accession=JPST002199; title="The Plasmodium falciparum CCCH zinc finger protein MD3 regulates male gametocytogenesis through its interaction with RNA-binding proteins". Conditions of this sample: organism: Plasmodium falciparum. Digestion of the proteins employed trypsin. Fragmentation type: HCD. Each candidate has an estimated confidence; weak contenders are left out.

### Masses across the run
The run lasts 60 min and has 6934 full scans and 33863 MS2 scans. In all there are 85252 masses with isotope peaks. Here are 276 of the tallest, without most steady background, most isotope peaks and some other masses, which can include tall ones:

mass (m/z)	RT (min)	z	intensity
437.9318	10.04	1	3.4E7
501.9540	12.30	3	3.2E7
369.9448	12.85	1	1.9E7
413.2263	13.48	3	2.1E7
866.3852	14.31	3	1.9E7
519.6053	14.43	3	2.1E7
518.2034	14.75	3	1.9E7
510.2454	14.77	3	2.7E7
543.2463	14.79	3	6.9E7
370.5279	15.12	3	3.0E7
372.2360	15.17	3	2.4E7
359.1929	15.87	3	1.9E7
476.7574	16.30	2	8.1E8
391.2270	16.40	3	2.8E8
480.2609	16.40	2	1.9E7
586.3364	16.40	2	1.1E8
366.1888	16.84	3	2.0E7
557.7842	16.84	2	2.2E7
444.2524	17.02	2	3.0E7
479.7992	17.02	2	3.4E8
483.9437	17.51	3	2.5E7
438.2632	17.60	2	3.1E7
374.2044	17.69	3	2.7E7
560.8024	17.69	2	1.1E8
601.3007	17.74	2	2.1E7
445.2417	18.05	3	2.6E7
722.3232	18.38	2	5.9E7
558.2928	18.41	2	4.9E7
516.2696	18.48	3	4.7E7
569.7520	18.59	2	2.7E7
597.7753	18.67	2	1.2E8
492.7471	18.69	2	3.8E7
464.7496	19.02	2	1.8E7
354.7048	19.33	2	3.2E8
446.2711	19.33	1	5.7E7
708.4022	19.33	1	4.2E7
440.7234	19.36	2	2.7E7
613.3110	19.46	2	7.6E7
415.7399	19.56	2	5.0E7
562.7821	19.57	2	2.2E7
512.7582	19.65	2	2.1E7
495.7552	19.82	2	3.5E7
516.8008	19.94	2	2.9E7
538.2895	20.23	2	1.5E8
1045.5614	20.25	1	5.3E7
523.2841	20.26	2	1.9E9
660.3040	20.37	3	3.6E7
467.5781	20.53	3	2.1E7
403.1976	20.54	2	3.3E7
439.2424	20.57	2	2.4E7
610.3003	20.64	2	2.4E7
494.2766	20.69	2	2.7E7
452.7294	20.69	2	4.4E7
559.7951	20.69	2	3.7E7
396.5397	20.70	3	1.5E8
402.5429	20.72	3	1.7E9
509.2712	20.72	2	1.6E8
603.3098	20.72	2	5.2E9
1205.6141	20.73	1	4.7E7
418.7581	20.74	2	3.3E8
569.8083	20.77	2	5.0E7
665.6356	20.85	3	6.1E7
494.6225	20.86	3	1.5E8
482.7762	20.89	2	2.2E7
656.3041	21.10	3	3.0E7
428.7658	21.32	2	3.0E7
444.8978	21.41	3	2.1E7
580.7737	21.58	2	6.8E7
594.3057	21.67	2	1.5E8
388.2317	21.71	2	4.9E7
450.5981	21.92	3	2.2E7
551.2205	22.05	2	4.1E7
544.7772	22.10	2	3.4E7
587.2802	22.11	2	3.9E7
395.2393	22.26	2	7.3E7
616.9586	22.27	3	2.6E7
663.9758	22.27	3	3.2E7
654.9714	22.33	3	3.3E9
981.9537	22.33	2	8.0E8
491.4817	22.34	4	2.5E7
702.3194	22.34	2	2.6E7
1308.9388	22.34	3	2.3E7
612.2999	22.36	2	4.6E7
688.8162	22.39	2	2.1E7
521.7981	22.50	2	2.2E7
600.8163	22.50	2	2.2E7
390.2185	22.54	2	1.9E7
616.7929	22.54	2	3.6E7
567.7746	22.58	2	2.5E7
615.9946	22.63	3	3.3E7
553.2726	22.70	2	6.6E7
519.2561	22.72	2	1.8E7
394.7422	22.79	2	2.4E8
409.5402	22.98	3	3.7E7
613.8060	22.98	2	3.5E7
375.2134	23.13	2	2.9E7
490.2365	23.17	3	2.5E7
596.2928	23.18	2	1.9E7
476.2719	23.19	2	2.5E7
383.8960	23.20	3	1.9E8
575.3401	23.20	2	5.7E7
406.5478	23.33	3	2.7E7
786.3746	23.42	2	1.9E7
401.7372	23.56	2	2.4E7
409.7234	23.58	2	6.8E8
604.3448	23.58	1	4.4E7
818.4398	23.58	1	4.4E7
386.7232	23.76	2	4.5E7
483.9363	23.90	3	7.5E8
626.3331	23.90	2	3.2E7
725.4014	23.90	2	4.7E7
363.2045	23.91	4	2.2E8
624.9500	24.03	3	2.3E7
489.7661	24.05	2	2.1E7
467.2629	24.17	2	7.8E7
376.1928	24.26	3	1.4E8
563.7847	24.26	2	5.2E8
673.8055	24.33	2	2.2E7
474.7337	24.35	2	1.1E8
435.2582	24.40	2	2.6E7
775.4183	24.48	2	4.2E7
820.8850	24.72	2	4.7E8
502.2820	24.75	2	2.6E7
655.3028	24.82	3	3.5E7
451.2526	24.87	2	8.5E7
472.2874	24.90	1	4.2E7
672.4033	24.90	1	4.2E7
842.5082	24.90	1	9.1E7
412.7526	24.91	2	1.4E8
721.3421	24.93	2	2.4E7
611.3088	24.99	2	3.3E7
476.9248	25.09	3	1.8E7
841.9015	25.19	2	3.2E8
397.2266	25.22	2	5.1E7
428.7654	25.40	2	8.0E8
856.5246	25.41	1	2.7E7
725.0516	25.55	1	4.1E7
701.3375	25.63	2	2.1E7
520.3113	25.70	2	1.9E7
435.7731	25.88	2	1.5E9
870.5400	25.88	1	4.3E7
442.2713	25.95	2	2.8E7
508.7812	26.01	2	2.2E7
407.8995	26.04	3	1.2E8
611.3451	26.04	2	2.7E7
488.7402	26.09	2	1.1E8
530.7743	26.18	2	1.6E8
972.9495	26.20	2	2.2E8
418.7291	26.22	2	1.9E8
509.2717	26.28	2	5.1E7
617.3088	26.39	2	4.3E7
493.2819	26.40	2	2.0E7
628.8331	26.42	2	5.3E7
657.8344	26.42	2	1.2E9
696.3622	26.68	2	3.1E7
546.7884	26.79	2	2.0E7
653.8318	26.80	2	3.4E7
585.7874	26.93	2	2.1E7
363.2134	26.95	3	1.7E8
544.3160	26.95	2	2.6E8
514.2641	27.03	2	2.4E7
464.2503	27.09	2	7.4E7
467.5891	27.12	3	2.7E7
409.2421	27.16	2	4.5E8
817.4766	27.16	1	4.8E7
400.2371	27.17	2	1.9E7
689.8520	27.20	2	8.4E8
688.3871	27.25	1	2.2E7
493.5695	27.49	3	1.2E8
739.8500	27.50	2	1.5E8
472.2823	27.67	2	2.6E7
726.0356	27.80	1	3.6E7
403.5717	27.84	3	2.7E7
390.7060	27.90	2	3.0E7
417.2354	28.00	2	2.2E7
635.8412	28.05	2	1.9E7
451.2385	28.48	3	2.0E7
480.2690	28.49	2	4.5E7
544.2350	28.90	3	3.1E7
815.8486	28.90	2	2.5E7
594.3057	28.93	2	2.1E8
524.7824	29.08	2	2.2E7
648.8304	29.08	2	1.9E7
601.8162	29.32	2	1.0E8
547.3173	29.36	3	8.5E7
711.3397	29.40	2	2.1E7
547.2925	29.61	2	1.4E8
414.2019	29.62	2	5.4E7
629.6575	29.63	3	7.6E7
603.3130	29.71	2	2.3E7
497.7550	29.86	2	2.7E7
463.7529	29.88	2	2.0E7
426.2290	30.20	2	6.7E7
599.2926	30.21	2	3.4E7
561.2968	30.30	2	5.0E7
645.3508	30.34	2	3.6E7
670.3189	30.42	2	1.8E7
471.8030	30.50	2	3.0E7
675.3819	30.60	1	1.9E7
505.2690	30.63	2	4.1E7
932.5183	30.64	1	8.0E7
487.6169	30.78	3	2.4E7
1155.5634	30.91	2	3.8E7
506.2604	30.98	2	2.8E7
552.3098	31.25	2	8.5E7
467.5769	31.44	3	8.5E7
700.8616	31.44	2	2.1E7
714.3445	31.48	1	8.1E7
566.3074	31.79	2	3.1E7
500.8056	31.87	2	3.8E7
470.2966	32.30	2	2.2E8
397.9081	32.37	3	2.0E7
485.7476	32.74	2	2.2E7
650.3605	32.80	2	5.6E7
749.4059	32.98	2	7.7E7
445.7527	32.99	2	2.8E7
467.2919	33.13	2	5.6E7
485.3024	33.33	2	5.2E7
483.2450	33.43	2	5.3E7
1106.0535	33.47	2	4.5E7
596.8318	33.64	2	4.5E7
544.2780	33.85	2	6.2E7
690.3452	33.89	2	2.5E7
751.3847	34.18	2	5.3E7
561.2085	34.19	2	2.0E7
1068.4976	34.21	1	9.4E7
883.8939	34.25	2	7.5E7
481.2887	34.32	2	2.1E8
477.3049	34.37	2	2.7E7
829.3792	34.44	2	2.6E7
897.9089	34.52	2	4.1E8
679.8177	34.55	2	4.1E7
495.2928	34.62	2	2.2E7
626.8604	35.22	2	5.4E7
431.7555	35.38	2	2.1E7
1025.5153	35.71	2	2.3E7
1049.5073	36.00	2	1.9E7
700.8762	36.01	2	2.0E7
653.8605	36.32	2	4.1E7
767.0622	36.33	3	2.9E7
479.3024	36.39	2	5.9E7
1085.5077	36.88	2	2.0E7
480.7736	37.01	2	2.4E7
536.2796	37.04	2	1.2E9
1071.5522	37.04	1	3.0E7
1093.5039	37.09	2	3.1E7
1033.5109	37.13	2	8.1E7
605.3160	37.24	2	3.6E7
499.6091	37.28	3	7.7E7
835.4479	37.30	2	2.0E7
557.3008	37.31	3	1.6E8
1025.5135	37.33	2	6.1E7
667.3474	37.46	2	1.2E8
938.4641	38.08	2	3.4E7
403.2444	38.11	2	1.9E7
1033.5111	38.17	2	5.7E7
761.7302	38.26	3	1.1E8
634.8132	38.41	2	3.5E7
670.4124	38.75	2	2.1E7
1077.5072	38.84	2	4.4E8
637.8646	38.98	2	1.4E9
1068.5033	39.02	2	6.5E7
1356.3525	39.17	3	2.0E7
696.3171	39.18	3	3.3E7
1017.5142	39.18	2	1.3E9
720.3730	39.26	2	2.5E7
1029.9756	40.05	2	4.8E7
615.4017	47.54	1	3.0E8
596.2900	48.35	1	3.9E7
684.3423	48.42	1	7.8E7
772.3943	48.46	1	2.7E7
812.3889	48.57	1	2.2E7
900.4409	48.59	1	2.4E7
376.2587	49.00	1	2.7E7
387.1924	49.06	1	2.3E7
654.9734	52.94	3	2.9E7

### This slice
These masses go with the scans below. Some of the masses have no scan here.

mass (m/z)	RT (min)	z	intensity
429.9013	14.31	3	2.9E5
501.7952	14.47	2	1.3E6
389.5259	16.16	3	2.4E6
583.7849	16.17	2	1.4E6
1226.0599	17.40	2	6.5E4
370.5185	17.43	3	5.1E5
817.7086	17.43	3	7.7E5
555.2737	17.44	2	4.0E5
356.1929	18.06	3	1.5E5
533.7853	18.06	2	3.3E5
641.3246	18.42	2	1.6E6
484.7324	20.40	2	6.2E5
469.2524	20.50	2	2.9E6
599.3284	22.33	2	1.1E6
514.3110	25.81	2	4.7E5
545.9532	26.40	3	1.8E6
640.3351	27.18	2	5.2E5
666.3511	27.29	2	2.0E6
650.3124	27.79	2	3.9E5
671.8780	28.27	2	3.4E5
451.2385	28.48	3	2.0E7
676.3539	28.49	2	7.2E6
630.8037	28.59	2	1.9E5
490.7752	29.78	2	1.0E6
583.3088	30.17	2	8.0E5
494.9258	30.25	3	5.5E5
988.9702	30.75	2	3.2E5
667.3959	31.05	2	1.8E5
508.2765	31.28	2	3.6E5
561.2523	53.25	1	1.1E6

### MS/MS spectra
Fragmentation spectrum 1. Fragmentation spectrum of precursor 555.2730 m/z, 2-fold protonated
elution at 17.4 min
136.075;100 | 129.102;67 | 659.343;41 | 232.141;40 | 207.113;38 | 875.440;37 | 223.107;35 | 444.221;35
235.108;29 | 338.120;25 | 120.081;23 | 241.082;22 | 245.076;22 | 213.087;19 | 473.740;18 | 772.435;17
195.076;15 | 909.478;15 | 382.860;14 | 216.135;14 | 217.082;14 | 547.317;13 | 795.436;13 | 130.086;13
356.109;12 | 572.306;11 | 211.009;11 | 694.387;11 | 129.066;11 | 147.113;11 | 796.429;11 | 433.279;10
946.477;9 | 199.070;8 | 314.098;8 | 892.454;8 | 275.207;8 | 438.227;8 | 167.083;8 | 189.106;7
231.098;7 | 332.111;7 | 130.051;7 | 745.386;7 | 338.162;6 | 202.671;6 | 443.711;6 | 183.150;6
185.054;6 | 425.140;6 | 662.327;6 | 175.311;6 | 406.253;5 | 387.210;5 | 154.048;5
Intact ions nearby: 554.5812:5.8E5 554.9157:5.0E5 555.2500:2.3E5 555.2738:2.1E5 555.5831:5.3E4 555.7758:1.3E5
Suggested sequence: YACLSKPDGR [99%]
Fragment assignments:
- 232.141: y2
- 444.221: y4
- 572.306: y5
- 659.343: y6
- 772.435: y7
- 875.440: y8
- 438.227: y8 2+
- 946.477: y9
- 473.740: y9 2+
- 235.108: b2
- 338.120: b3
- 207.113: a2
- 213.087: int(PD)
- 216.135: int(SK)
- 136.075: imm Y

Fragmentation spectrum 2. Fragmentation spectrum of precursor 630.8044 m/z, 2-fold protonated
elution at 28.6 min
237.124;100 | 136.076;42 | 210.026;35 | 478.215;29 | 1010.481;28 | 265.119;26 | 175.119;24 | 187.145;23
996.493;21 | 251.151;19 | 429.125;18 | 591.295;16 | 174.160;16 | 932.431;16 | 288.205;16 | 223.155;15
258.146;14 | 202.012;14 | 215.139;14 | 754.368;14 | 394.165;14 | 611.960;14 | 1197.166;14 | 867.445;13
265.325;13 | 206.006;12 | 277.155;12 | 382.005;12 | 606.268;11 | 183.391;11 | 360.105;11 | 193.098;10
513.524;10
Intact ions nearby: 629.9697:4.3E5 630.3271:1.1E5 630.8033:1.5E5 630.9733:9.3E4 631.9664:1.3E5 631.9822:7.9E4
Suggested sequence: TYELYLSDEK [99%]
Fragment assignments:
- 478.215: y4
- 591.295: y5
- 754.368: y6
- 867.445: y7
- 996.493: y8
- 265.119: b2
- 394.165: b3
- 258.146: y2-H2O
- 237.124: a2
- 277.155: int(LY)
- 136.076: imm Y

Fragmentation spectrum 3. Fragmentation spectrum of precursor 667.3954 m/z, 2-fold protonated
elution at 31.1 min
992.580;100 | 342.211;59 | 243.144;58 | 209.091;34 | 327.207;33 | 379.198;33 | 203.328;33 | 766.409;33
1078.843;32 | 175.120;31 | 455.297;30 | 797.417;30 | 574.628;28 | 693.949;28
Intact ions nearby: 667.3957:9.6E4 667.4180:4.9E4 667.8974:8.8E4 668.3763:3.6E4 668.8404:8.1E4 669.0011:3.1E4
Suggested sequence: NKVLIIFNSASK [90%]
Fragment assignments:
- 766.409: y7
- 992.580: y9
- 243.144: b2
- 342.211: b3
- 455.297: b4

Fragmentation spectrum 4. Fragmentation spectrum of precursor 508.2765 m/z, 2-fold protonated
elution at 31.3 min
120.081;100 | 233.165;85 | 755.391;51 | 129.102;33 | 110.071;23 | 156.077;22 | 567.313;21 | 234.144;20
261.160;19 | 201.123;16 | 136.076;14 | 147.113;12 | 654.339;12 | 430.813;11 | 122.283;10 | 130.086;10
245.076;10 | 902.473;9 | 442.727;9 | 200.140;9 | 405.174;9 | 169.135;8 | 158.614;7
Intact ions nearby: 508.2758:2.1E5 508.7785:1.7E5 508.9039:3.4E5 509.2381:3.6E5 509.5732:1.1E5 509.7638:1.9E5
Suggested sequence: LFTSFSVSK [99%]
Fragment assignments:
- 147.113: y1
- 234.144: y2
- 567.313: y5
- 654.339: y6
- 755.391: y7
- 902.473: y8
- 261.160: b2
- 129.102: y1-H2O
- 130.086: y1-NH3
- 442.727: y8-H2O 2+
- 233.165: a2
- 120.081: imm F

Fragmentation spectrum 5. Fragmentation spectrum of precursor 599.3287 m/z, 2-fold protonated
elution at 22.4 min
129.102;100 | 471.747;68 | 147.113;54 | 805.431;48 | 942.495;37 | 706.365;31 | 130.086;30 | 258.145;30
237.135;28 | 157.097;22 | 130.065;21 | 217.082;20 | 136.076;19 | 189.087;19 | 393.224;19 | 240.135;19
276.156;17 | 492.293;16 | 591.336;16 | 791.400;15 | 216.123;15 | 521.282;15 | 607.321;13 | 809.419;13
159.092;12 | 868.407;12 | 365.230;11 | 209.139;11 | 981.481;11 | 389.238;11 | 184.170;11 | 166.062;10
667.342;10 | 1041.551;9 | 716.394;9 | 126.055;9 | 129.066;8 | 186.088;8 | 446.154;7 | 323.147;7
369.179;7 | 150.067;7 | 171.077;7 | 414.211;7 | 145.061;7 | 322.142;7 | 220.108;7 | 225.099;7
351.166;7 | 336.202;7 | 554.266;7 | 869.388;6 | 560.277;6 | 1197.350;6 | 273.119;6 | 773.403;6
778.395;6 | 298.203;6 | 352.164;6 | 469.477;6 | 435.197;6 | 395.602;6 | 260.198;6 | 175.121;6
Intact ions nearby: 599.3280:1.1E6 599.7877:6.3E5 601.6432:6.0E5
Suggested sequence: GVVHVDTTLEK [99%]
Fragment assignments:
- 147.113: y1
- 276.156: y2
- 389.238: y3
- 591.336: y5
- 706.365: y6
- 805.431: y7
- 942.495: y8
- 471.747: y8 2+
- 1041.551: y9
- 521.282: y9 2+
- 157.097: b2
- 393.224: b4
- 492.293: b5
- 607.321: b6
- 809.419: b8
- 130.086: y1-NH3
- 258.145: y2-H2O
- 791.400: b8-H2O
- 129.102: a2
- 365.230: a4
- 189.087: int(DT-CO)
- 209.139: int(VH-CO)
- 217.082: int(DT)
- 237.135: int(VH)
- 336.202: int(VVH)
- 352.164: int(HVD)

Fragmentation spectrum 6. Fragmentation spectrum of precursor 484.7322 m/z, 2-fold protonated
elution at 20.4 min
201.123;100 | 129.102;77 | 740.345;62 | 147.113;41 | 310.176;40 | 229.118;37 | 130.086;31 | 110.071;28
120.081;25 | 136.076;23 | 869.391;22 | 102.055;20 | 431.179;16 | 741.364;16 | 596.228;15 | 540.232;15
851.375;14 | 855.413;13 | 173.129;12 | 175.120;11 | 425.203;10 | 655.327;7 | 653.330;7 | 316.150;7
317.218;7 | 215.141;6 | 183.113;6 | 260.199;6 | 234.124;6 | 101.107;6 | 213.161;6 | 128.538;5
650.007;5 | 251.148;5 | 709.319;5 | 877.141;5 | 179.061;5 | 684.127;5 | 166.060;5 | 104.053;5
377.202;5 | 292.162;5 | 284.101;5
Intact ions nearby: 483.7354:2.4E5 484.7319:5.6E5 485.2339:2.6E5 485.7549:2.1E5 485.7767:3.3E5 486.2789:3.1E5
Suggested sequence: VESLDDYK [99%]
Fragment assignments:
- 147.113: y1
- 310.176: y2
- 425.203: y3
- 540.232: y4
- 740.345: y6
- 869.391: y7
- 229.118: b2
- 316.150: b3
- 129.102: y1-H2O
- 130.086: y1-NH3
- 851.375: y7-H2O
- 201.123: a2
- 431.179: int(SLDD)
- 101.107: imm K
- 102.055: imm E
- 136.076: imm Y

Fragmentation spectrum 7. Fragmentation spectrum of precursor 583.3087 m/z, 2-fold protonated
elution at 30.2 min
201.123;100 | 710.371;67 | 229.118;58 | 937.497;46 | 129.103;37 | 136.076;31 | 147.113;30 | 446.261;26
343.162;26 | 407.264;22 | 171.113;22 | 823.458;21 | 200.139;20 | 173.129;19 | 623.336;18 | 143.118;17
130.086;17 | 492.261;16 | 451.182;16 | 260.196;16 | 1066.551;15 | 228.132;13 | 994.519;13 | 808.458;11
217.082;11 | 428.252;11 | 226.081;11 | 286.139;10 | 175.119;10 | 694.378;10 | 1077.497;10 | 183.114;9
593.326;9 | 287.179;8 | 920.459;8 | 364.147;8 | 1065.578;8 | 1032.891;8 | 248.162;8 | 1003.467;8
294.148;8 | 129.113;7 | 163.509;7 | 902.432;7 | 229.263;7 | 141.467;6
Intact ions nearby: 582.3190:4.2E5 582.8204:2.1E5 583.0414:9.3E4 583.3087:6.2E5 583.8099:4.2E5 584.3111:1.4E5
Suggested sequence: VENISSEFIK [99%]
Fragment assignments:
- 147.113: y1
- 260.196: y2
- 407.264: y3
- 623.336: y5
- 710.371: y6
- 823.458: y7
- 937.497: y8
- 1066.551: y9
- 229.118: b2
- 343.162: b3
- 129.103: y1-H2O
- 130.086: y1-NH3
- 920.459: y8-NH3
- 201.123: a2
- 200.139: int(NI-CO)
- 217.082: int(SE)
- 228.132: int(NI)
- 364.147: int(SEF)
- 451.182: int(SSEF)

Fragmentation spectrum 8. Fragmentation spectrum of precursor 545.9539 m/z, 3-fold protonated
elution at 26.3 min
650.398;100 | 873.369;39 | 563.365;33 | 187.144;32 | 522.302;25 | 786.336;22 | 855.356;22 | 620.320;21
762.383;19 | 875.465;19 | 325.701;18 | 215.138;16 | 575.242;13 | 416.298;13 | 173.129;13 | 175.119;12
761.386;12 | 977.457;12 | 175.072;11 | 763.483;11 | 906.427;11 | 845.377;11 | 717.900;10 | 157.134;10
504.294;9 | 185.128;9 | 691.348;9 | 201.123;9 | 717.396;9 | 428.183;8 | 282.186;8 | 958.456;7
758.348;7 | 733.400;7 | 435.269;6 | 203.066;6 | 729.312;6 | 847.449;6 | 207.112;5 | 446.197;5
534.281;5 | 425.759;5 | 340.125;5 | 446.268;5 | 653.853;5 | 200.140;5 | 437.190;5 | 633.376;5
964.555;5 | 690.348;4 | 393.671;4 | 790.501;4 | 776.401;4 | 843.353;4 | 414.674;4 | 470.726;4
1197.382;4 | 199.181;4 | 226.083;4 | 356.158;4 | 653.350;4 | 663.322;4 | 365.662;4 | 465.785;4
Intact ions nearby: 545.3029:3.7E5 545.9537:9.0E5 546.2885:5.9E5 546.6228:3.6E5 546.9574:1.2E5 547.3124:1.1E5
Suggested sequence: DSSREPGGSLSFLRK [99%]
Fragment assignments:
- 416.298: y3
- 563.365: y4
- 282.186: y4 2+
- 650.398: y5
- 325.701: y5 2+
- 763.483: y6
- 425.759: y7 2+
- 964.555: y9
- 717.396: y13 2+
- 203.066: b2
- 446.197: b4
- 575.242: b5
- 729.312: b7
- 786.336: b8
- 393.671: b8 2+
- 873.369: b9
- 437.190: b9 2+
- 200.140: y3-NH3 2+
- 633.376: y5-NH3
- 522.302: y10-H2O 2+
- 428.183: b4-H2O
- 356.158: b7-H2O 2+
- 855.356: b9-H2O
- 175.072: a2
- 845.377: a9
- 173.129: int(SL-CO)
- 201.123: int(SL)
- 504.294: int(SFLR)
- 717.900: y13 2+ isotope

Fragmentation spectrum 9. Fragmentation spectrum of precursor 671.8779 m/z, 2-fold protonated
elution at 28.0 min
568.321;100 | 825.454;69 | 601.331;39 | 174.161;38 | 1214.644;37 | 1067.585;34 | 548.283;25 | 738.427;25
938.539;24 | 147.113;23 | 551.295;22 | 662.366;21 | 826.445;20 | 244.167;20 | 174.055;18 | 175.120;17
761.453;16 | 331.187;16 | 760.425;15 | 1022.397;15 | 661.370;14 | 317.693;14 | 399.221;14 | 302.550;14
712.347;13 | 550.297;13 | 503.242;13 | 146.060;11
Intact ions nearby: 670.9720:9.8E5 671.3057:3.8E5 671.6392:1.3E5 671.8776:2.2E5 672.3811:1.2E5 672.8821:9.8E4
Suggested sequence: KFELSGIPPAQR [99%]
Fragment assignments:
- 175.120: y1
- 568.321: y5
- 738.427: y7
- 825.454: y8
- 938.539: y9
- 1067.585: y10
- 1214.644: y11
- 551.295: y5-NH3

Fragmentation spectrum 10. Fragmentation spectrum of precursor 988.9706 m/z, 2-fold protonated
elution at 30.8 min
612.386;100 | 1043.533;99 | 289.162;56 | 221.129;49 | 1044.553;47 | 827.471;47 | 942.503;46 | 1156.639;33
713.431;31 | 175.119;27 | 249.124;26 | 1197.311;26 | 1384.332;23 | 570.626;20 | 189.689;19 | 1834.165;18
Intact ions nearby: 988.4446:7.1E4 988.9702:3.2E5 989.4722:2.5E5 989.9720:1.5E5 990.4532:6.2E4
Suggested sequence: TFDDNNNLTDNTPLINR [99%]
Fragment assignments:
- 175.119: y1
- 289.162: y2
- 612.386: y5
- 713.431: y6
- 827.471: y7
- 942.503: y8
- 1043.533: y9
- 1156.639: y10
- 249.124: b2
- 221.129: a2

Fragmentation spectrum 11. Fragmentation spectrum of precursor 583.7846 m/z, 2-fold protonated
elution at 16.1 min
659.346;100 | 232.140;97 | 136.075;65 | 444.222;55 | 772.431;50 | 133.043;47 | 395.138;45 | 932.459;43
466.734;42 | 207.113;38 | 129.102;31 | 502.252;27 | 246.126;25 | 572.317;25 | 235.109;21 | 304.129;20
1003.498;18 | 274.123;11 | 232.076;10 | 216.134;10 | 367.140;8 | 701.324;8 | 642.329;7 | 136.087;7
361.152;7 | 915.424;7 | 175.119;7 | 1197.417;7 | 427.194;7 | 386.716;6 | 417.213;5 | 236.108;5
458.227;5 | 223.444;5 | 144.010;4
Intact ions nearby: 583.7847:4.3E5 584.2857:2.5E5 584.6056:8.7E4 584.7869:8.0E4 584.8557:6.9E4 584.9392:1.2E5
Relative to scan 1, the neutral mass is about 57.02 Da heavier. Recurring here: that scan's b2, y2, y4, y5, y6 and y7. Shifted by that mass, divided by the ion's charge: that scan's b3 to 395.138, y8 to 932.459, y8 2+ to 466.734, y9 to 1003.498, y9 2+ to 502.252.
Suggested sequence: YAC[Carbamidomethyl]LSKPDGR [99%]
Fragment assignments:
- 175.119: y1
- 232.140: y2
- 444.222: y4
- 572.317: y5
- 659.346: y6
- 772.431: y7
- 386.716: y7 2+
- 932.459: y8
- 466.734: y8 2+
- 1003.498: y9
- 502.252: y9 2+
- 235.109: b2
- 395.138: b3
- 427.194: y4-NH3
- 207.113: a2
- 367.140: a3
- 216.134: int(SK)
- 232.076: int(AC[Carbamidomethyl])
- 246.126: int(C[Carbamidomethyl]L-CO)
- 274.123: int(C[Carbamidomethyl]L)
- 361.152: int(C[Carbamidomethyl]LS)
- 133.043: imm C(cam)
- 136.075: imm Y

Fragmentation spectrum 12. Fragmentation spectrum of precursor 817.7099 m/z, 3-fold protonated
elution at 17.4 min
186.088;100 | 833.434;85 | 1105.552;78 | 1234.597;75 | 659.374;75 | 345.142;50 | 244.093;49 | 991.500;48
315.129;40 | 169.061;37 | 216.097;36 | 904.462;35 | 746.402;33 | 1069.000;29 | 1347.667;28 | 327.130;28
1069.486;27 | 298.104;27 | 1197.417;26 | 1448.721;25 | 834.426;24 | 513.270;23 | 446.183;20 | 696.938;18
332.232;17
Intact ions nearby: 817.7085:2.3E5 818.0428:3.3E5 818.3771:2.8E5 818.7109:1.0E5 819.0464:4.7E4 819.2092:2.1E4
Suggested sequence: ANETNETNETIENSASSPTEGKK [99%]
Fragment assignments:
- 332.232: y3
- 659.374: y6
- 746.402: y7
- 833.434: y8
- 904.462: y9
- 991.500: y10
- 1105.552: y11
- 1234.597: y12
- 1347.667: y13
- 1448.721: y14
- 1069.000: y20 2+
- 186.088: b2
- 315.129: b3
- 169.061: b2-NH3
- 298.104: b3-NH3
- 216.097: int(TN)
- 244.093: int(NE)
- 327.130: int(NET-H2O)
- 345.142: int(NET)

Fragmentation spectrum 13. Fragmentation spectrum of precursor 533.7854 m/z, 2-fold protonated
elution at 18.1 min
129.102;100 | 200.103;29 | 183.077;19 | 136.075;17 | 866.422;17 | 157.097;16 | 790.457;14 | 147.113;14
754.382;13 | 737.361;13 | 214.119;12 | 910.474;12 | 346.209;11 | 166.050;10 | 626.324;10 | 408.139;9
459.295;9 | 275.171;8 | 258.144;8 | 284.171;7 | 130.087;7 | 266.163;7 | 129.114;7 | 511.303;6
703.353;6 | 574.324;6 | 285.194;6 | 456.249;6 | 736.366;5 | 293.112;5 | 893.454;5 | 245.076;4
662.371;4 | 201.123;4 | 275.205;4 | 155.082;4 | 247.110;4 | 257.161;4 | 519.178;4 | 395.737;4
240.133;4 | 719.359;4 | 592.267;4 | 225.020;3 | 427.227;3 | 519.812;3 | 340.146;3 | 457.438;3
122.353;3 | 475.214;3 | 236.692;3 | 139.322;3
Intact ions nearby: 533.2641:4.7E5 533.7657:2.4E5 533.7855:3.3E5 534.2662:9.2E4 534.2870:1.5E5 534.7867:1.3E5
Suggested sequence: GVGVQDLNHK [99%]
Fragment assignments:
- 147.113: y1
- 284.171: y2
- 511.303: y4
- 626.324: y5
- 754.382: y6
- 427.227: y7 2+
- 910.474: y8
- 157.097: b2
- 214.119: b3
- 130.087: y1-NH3
- 266.163: y2-H2O
- 736.366: y6-H2O
- 737.361: y6-NH3
- 893.454: y8-NH3
- 129.102: a2

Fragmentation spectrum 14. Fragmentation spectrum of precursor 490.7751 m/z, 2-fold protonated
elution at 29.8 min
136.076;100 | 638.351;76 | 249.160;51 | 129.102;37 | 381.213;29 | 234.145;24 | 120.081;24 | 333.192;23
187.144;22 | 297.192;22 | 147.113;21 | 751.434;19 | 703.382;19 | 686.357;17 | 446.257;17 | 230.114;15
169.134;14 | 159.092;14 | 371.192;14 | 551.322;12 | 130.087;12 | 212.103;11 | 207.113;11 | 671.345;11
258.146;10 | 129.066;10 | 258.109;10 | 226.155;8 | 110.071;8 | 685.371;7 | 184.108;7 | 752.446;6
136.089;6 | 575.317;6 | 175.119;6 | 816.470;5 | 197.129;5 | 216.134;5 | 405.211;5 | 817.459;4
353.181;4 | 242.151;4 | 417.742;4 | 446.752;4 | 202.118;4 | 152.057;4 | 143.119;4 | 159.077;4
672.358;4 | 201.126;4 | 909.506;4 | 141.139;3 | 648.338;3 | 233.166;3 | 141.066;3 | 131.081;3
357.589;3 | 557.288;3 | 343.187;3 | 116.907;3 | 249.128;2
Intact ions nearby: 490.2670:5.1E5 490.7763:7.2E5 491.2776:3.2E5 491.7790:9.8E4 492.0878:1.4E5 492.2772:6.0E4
Suggested sequence: AGTISGIFSK [99%]
Fragment assignments:
- 147.113: y1
- 234.145: y2
- 381.213: y3
- 551.322: y5
- 638.351: y6
- 751.434: y7
- 909.506: y9
- 129.066: b2
- 230.114: b3
- 129.102: y1-H2O
- 130.087: y1-NH3
- 216.134: y2-H2O
- 417.742: y8-H2O 2+
- 212.103: b3-H2O
- 202.118: a3
- 258.146: int(ISG)
- 405.211: int(SGIF)
- 120.081: imm F

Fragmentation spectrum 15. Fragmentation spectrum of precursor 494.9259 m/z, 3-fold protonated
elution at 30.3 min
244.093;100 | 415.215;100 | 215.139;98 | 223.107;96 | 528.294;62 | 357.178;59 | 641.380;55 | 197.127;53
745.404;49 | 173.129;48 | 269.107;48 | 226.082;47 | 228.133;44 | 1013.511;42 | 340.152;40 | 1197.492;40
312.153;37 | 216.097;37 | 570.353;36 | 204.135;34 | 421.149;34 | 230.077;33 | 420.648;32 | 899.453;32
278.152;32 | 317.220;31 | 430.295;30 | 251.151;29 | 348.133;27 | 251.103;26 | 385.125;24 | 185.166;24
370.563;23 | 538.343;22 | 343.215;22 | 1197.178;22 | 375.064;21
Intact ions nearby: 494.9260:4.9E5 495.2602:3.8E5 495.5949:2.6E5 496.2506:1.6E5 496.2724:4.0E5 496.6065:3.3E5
Suggested sequence: INELNEEIIHMK [99%]
Fragment assignments:
- 278.152: y2
- 415.215: y3
- 528.294: y4
- 641.380: y5
- 899.453: y7
- 1013.511: y8
- 228.133: b2
- 357.178: b3
- 340.152: b3-NH3

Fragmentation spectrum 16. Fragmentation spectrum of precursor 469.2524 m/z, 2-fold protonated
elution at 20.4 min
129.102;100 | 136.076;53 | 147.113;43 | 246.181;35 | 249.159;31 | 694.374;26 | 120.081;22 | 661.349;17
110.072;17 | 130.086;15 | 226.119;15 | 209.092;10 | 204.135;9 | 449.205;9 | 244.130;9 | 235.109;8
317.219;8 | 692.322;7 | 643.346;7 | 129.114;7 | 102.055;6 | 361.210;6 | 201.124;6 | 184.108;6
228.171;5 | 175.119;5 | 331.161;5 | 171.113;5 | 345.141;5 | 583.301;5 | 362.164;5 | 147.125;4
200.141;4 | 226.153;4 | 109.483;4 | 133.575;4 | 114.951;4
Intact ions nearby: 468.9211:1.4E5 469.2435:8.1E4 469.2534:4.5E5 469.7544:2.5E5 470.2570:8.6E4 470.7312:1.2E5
Suggested sequence: DKSFVDVK [98%]
Fragment assignments:
- 147.113: y1
- 246.181: y2
- 361.210: y3
- 694.374: y6
- 244.130: b2
- 331.161: b3
- 692.322: b6
- 129.102: y1-H2O
- 130.086: y1-NH3
- 228.171: y2-H2O
- 226.119: b2-H2O
- 449.205: int(SFVD)
- 120.081: imm F

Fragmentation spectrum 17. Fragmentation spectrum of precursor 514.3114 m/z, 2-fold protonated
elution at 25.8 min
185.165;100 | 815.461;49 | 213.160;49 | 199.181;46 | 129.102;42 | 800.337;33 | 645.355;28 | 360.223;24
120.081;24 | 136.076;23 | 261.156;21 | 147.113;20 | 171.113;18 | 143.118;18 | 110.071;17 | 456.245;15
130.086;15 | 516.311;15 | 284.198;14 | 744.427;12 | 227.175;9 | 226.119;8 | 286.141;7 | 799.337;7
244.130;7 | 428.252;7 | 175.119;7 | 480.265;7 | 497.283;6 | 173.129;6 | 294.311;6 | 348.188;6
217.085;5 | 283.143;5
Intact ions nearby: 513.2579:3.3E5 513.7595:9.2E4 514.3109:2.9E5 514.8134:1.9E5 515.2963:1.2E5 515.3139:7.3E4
Suggested sequence: LVAVEGVVNK [99%]
Fragment assignments:
- 147.113: y1
- 261.156: y2
- 360.223: y3
- 516.311: y5
- 645.355: y6
- 744.427: y7
- 815.461: y8
- 213.160: b2
- 284.198: b3
- 129.102: y1-H2O
- 130.086: y1-NH3
- 244.130: y2-NH3
- 185.165: a2
- 143.118: int(VA-CO)
- 171.113: int(VA)
- 286.141: int(VEG)

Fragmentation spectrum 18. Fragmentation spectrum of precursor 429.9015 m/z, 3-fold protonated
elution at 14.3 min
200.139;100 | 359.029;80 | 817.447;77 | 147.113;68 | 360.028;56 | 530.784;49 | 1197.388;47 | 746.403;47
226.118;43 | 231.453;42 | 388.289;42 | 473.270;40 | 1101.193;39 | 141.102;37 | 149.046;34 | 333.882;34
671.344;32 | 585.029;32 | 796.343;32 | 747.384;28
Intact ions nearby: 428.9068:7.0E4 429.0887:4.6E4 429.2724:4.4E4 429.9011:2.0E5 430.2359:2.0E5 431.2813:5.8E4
Suggested sequence: NIDKAENDLKK [99%]
Fragment assignments:
- 147.113: y1
- 388.289: y3
- 746.403: y6
- 817.447: y7
- 473.270: y8 2+
- 530.784: y9 2+
- 671.344: b6
- 200.139: a2

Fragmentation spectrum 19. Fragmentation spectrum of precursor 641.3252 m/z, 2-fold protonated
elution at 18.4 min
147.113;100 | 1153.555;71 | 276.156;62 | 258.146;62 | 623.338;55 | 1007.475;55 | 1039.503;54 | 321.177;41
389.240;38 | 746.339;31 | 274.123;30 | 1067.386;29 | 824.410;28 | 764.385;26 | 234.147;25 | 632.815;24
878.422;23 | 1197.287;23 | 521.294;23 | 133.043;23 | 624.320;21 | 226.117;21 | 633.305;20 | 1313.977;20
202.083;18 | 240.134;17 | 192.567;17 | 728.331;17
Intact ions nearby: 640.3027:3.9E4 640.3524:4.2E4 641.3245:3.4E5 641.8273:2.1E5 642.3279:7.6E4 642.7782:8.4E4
Suggested sequence: KNNTSNSFLEK [99%]
Fragment assignments:
- 147.113: y1
- 276.156: y2
- 389.240: y3
- 623.338: y5
- 824.410: y7
- 1039.503: y9
- 1153.555: y10
- 746.339: b7
- 258.146: y2-H2O
- 226.117: b2-NH3
- 728.331: b7-H2O
- 632.815: prec-NH3 2+
- 202.083: int(SN)

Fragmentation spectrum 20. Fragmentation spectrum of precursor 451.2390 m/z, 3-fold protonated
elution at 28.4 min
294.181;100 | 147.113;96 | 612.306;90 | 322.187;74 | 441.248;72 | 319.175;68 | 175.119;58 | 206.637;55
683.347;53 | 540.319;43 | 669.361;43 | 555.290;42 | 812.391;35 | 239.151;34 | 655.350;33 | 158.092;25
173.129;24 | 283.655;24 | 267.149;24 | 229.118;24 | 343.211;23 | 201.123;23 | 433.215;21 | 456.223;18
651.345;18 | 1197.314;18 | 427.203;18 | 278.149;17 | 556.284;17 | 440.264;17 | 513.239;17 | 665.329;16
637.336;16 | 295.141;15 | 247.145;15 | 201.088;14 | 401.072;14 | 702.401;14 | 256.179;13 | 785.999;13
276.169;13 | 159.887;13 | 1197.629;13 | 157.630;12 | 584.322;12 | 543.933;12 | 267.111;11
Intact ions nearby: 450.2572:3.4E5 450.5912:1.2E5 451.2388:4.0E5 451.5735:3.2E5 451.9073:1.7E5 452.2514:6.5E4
Suggested sequence: VRSPDGAEVFFK [99%]
Fragment assignments:
- 147.113: y1
- 294.181: y2
- 441.248: y3
- 540.319: y4
- 669.361: y5
- 256.179: b2
- 343.211: b3
- 440.264: b4
- 555.290: b5
- 278.149: b5 2+
- 612.306: b6
- 683.347: b7
- 812.391: b8
- 276.169: y2-H2O
- 651.345: y5-H2O
- 239.151: b2-NH3
- 665.329: b7-H2O
- 655.350: a7
- 201.088: int(AE)
- 201.123: int(EV-CO)
- 229.118: int(EV)
- 247.145: int(VF)
- 456.223: int(RSPD)

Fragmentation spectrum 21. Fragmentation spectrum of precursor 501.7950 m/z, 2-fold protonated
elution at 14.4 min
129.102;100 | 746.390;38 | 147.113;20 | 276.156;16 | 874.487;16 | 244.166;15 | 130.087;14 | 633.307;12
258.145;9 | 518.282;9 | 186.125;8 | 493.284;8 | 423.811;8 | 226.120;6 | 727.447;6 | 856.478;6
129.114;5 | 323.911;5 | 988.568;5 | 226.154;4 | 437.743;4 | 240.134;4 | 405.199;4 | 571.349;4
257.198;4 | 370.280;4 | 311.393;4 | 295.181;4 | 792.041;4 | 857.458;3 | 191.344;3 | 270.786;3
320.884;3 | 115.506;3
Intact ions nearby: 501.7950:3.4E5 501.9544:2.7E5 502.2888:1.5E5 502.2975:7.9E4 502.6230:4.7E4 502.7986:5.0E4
Suggested sequence: KKIDLEEK [99%]
Fragment assignments:
- 147.113: y1
- 276.156: y2
- 405.199: y3
- 518.282: y4
- 633.307: y5
- 746.390: y6
- 874.487: y7
- 437.743: y7 2+
- 257.198: b2
- 370.280: b3
- 856.478: b7
- 129.102: y1-H2O
- 130.087: y1-NH3
- 258.145: y2-H2O
- 857.458: y7-NH3
- 493.284: prec-NH3 2+

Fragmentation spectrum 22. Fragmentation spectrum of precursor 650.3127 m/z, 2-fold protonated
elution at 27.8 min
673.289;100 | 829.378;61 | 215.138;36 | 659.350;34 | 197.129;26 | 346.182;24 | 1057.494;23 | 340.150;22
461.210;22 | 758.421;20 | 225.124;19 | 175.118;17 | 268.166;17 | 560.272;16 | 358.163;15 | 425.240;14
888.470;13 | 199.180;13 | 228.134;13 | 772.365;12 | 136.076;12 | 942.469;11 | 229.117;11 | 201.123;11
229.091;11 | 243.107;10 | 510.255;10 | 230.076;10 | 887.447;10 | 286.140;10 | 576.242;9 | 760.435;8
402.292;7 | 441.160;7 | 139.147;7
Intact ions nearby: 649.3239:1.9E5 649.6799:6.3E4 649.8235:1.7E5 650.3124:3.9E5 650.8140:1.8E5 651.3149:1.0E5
Suggested sequence: EIDIGVPDDNGR [99%]
Fragment assignments:
- 175.118: y1
- 346.182: y3
- 461.210: y4
- 576.242: y5
- 673.289: y6
- 772.365: y7
- 829.378: y8
- 942.469: y9
- 1057.494: y10
- 358.163: b3
- 225.124: b2-H2O
- 340.150: b3-H2O
- 510.255: b5-H2O
- 215.138: a2
- 197.129: int(VP)
- 201.123: int(ID-CO)
- 229.117: int(ID)
- 230.076: int(DN)
- 286.140: int(DIG)

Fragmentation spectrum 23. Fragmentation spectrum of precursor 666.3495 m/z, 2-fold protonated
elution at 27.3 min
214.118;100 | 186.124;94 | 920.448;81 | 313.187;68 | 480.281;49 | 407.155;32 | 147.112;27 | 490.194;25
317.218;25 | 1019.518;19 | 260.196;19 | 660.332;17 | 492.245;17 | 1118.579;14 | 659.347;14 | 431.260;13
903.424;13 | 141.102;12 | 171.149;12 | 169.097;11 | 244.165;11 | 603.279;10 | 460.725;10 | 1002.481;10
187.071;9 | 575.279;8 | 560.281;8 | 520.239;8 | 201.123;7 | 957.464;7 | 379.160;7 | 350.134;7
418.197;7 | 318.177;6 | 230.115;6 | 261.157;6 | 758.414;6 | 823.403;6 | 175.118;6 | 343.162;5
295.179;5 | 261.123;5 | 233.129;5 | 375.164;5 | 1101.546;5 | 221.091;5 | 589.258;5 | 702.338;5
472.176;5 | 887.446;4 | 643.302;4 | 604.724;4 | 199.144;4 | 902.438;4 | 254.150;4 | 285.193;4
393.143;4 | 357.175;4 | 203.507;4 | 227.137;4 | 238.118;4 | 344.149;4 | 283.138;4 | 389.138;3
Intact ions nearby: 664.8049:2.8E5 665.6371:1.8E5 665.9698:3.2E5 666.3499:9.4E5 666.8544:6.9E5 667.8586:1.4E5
Suggested sequence: NVVVPYNDIGNK [99%]
Fragment assignments:
- 147.112: y1
- 261.157: y2
- 318.177: y3
- 431.260: y4
- 660.332: y6
- 823.403: y7
- 920.448: y8
- 460.725: y8 2+
- 1019.518: y9
- 1118.579: y10
- 214.118: b2
- 313.187: b3
- 643.302: y6-NH3
- 902.438: y8-H2O
- 903.424: y8-NH3
- 1002.481: y9-NH3
- 1101.546: y10-NH3
- 295.179: b3-H2O
- 186.124: a2
- 285.193: a3
- 171.149: int(VV-CO)
- 199.144: int(VV)
- 233.129: int(PY-CO)
- 261.123: int(PY)
- 343.162: int(NDI)
- 375.164: int(PYN)
- 393.143: int(YND)
- 490.194: int(PYND)
- 603.279: int(PYNDI)

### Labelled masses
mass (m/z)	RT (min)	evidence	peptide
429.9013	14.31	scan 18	NIDKAENDLKK
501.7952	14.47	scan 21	KKIDLEEK
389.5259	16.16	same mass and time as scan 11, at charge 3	YAC[Carbamidomethyl]LSKPDGR
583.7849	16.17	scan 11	YAC[Carbamidomethyl]LSKPDGR
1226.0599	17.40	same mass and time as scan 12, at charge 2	ANETNETNETIENSASSPTEGKK
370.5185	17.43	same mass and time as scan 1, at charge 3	YACLSKPDGR
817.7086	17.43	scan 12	ANETNETNETIENSASSPTEGKK
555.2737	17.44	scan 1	YACLSKPDGR
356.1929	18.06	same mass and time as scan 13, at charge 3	GVGVQDLNHK
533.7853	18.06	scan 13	GVGVQDLNHK
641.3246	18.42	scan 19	KNNTSNSFLEK
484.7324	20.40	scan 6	VESLDDYK
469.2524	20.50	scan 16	DKSFVDVK
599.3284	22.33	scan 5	GVVHVDTTLEK
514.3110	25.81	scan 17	LVAVEGVVNK
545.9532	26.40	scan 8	DSSREPGGSLSFLRK
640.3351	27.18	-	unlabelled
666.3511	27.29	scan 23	NVVVPYNDIGNK
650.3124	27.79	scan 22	EIDIGVPDDNGR
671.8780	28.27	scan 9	KFELSGIPPAQR
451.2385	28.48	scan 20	VRSPDGAEVFFK
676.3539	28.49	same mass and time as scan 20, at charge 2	VRSPDGAEVFFK
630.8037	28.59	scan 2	TYELYLSDEK
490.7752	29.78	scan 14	AGTISGIFSK
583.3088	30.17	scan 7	VENISSEFIK
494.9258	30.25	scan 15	INELNEEIIHMK
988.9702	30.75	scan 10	TFDDNNNLTDNTPLINR
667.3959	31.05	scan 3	NKVLIIFNSASK
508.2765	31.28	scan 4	LFTSFSVSK
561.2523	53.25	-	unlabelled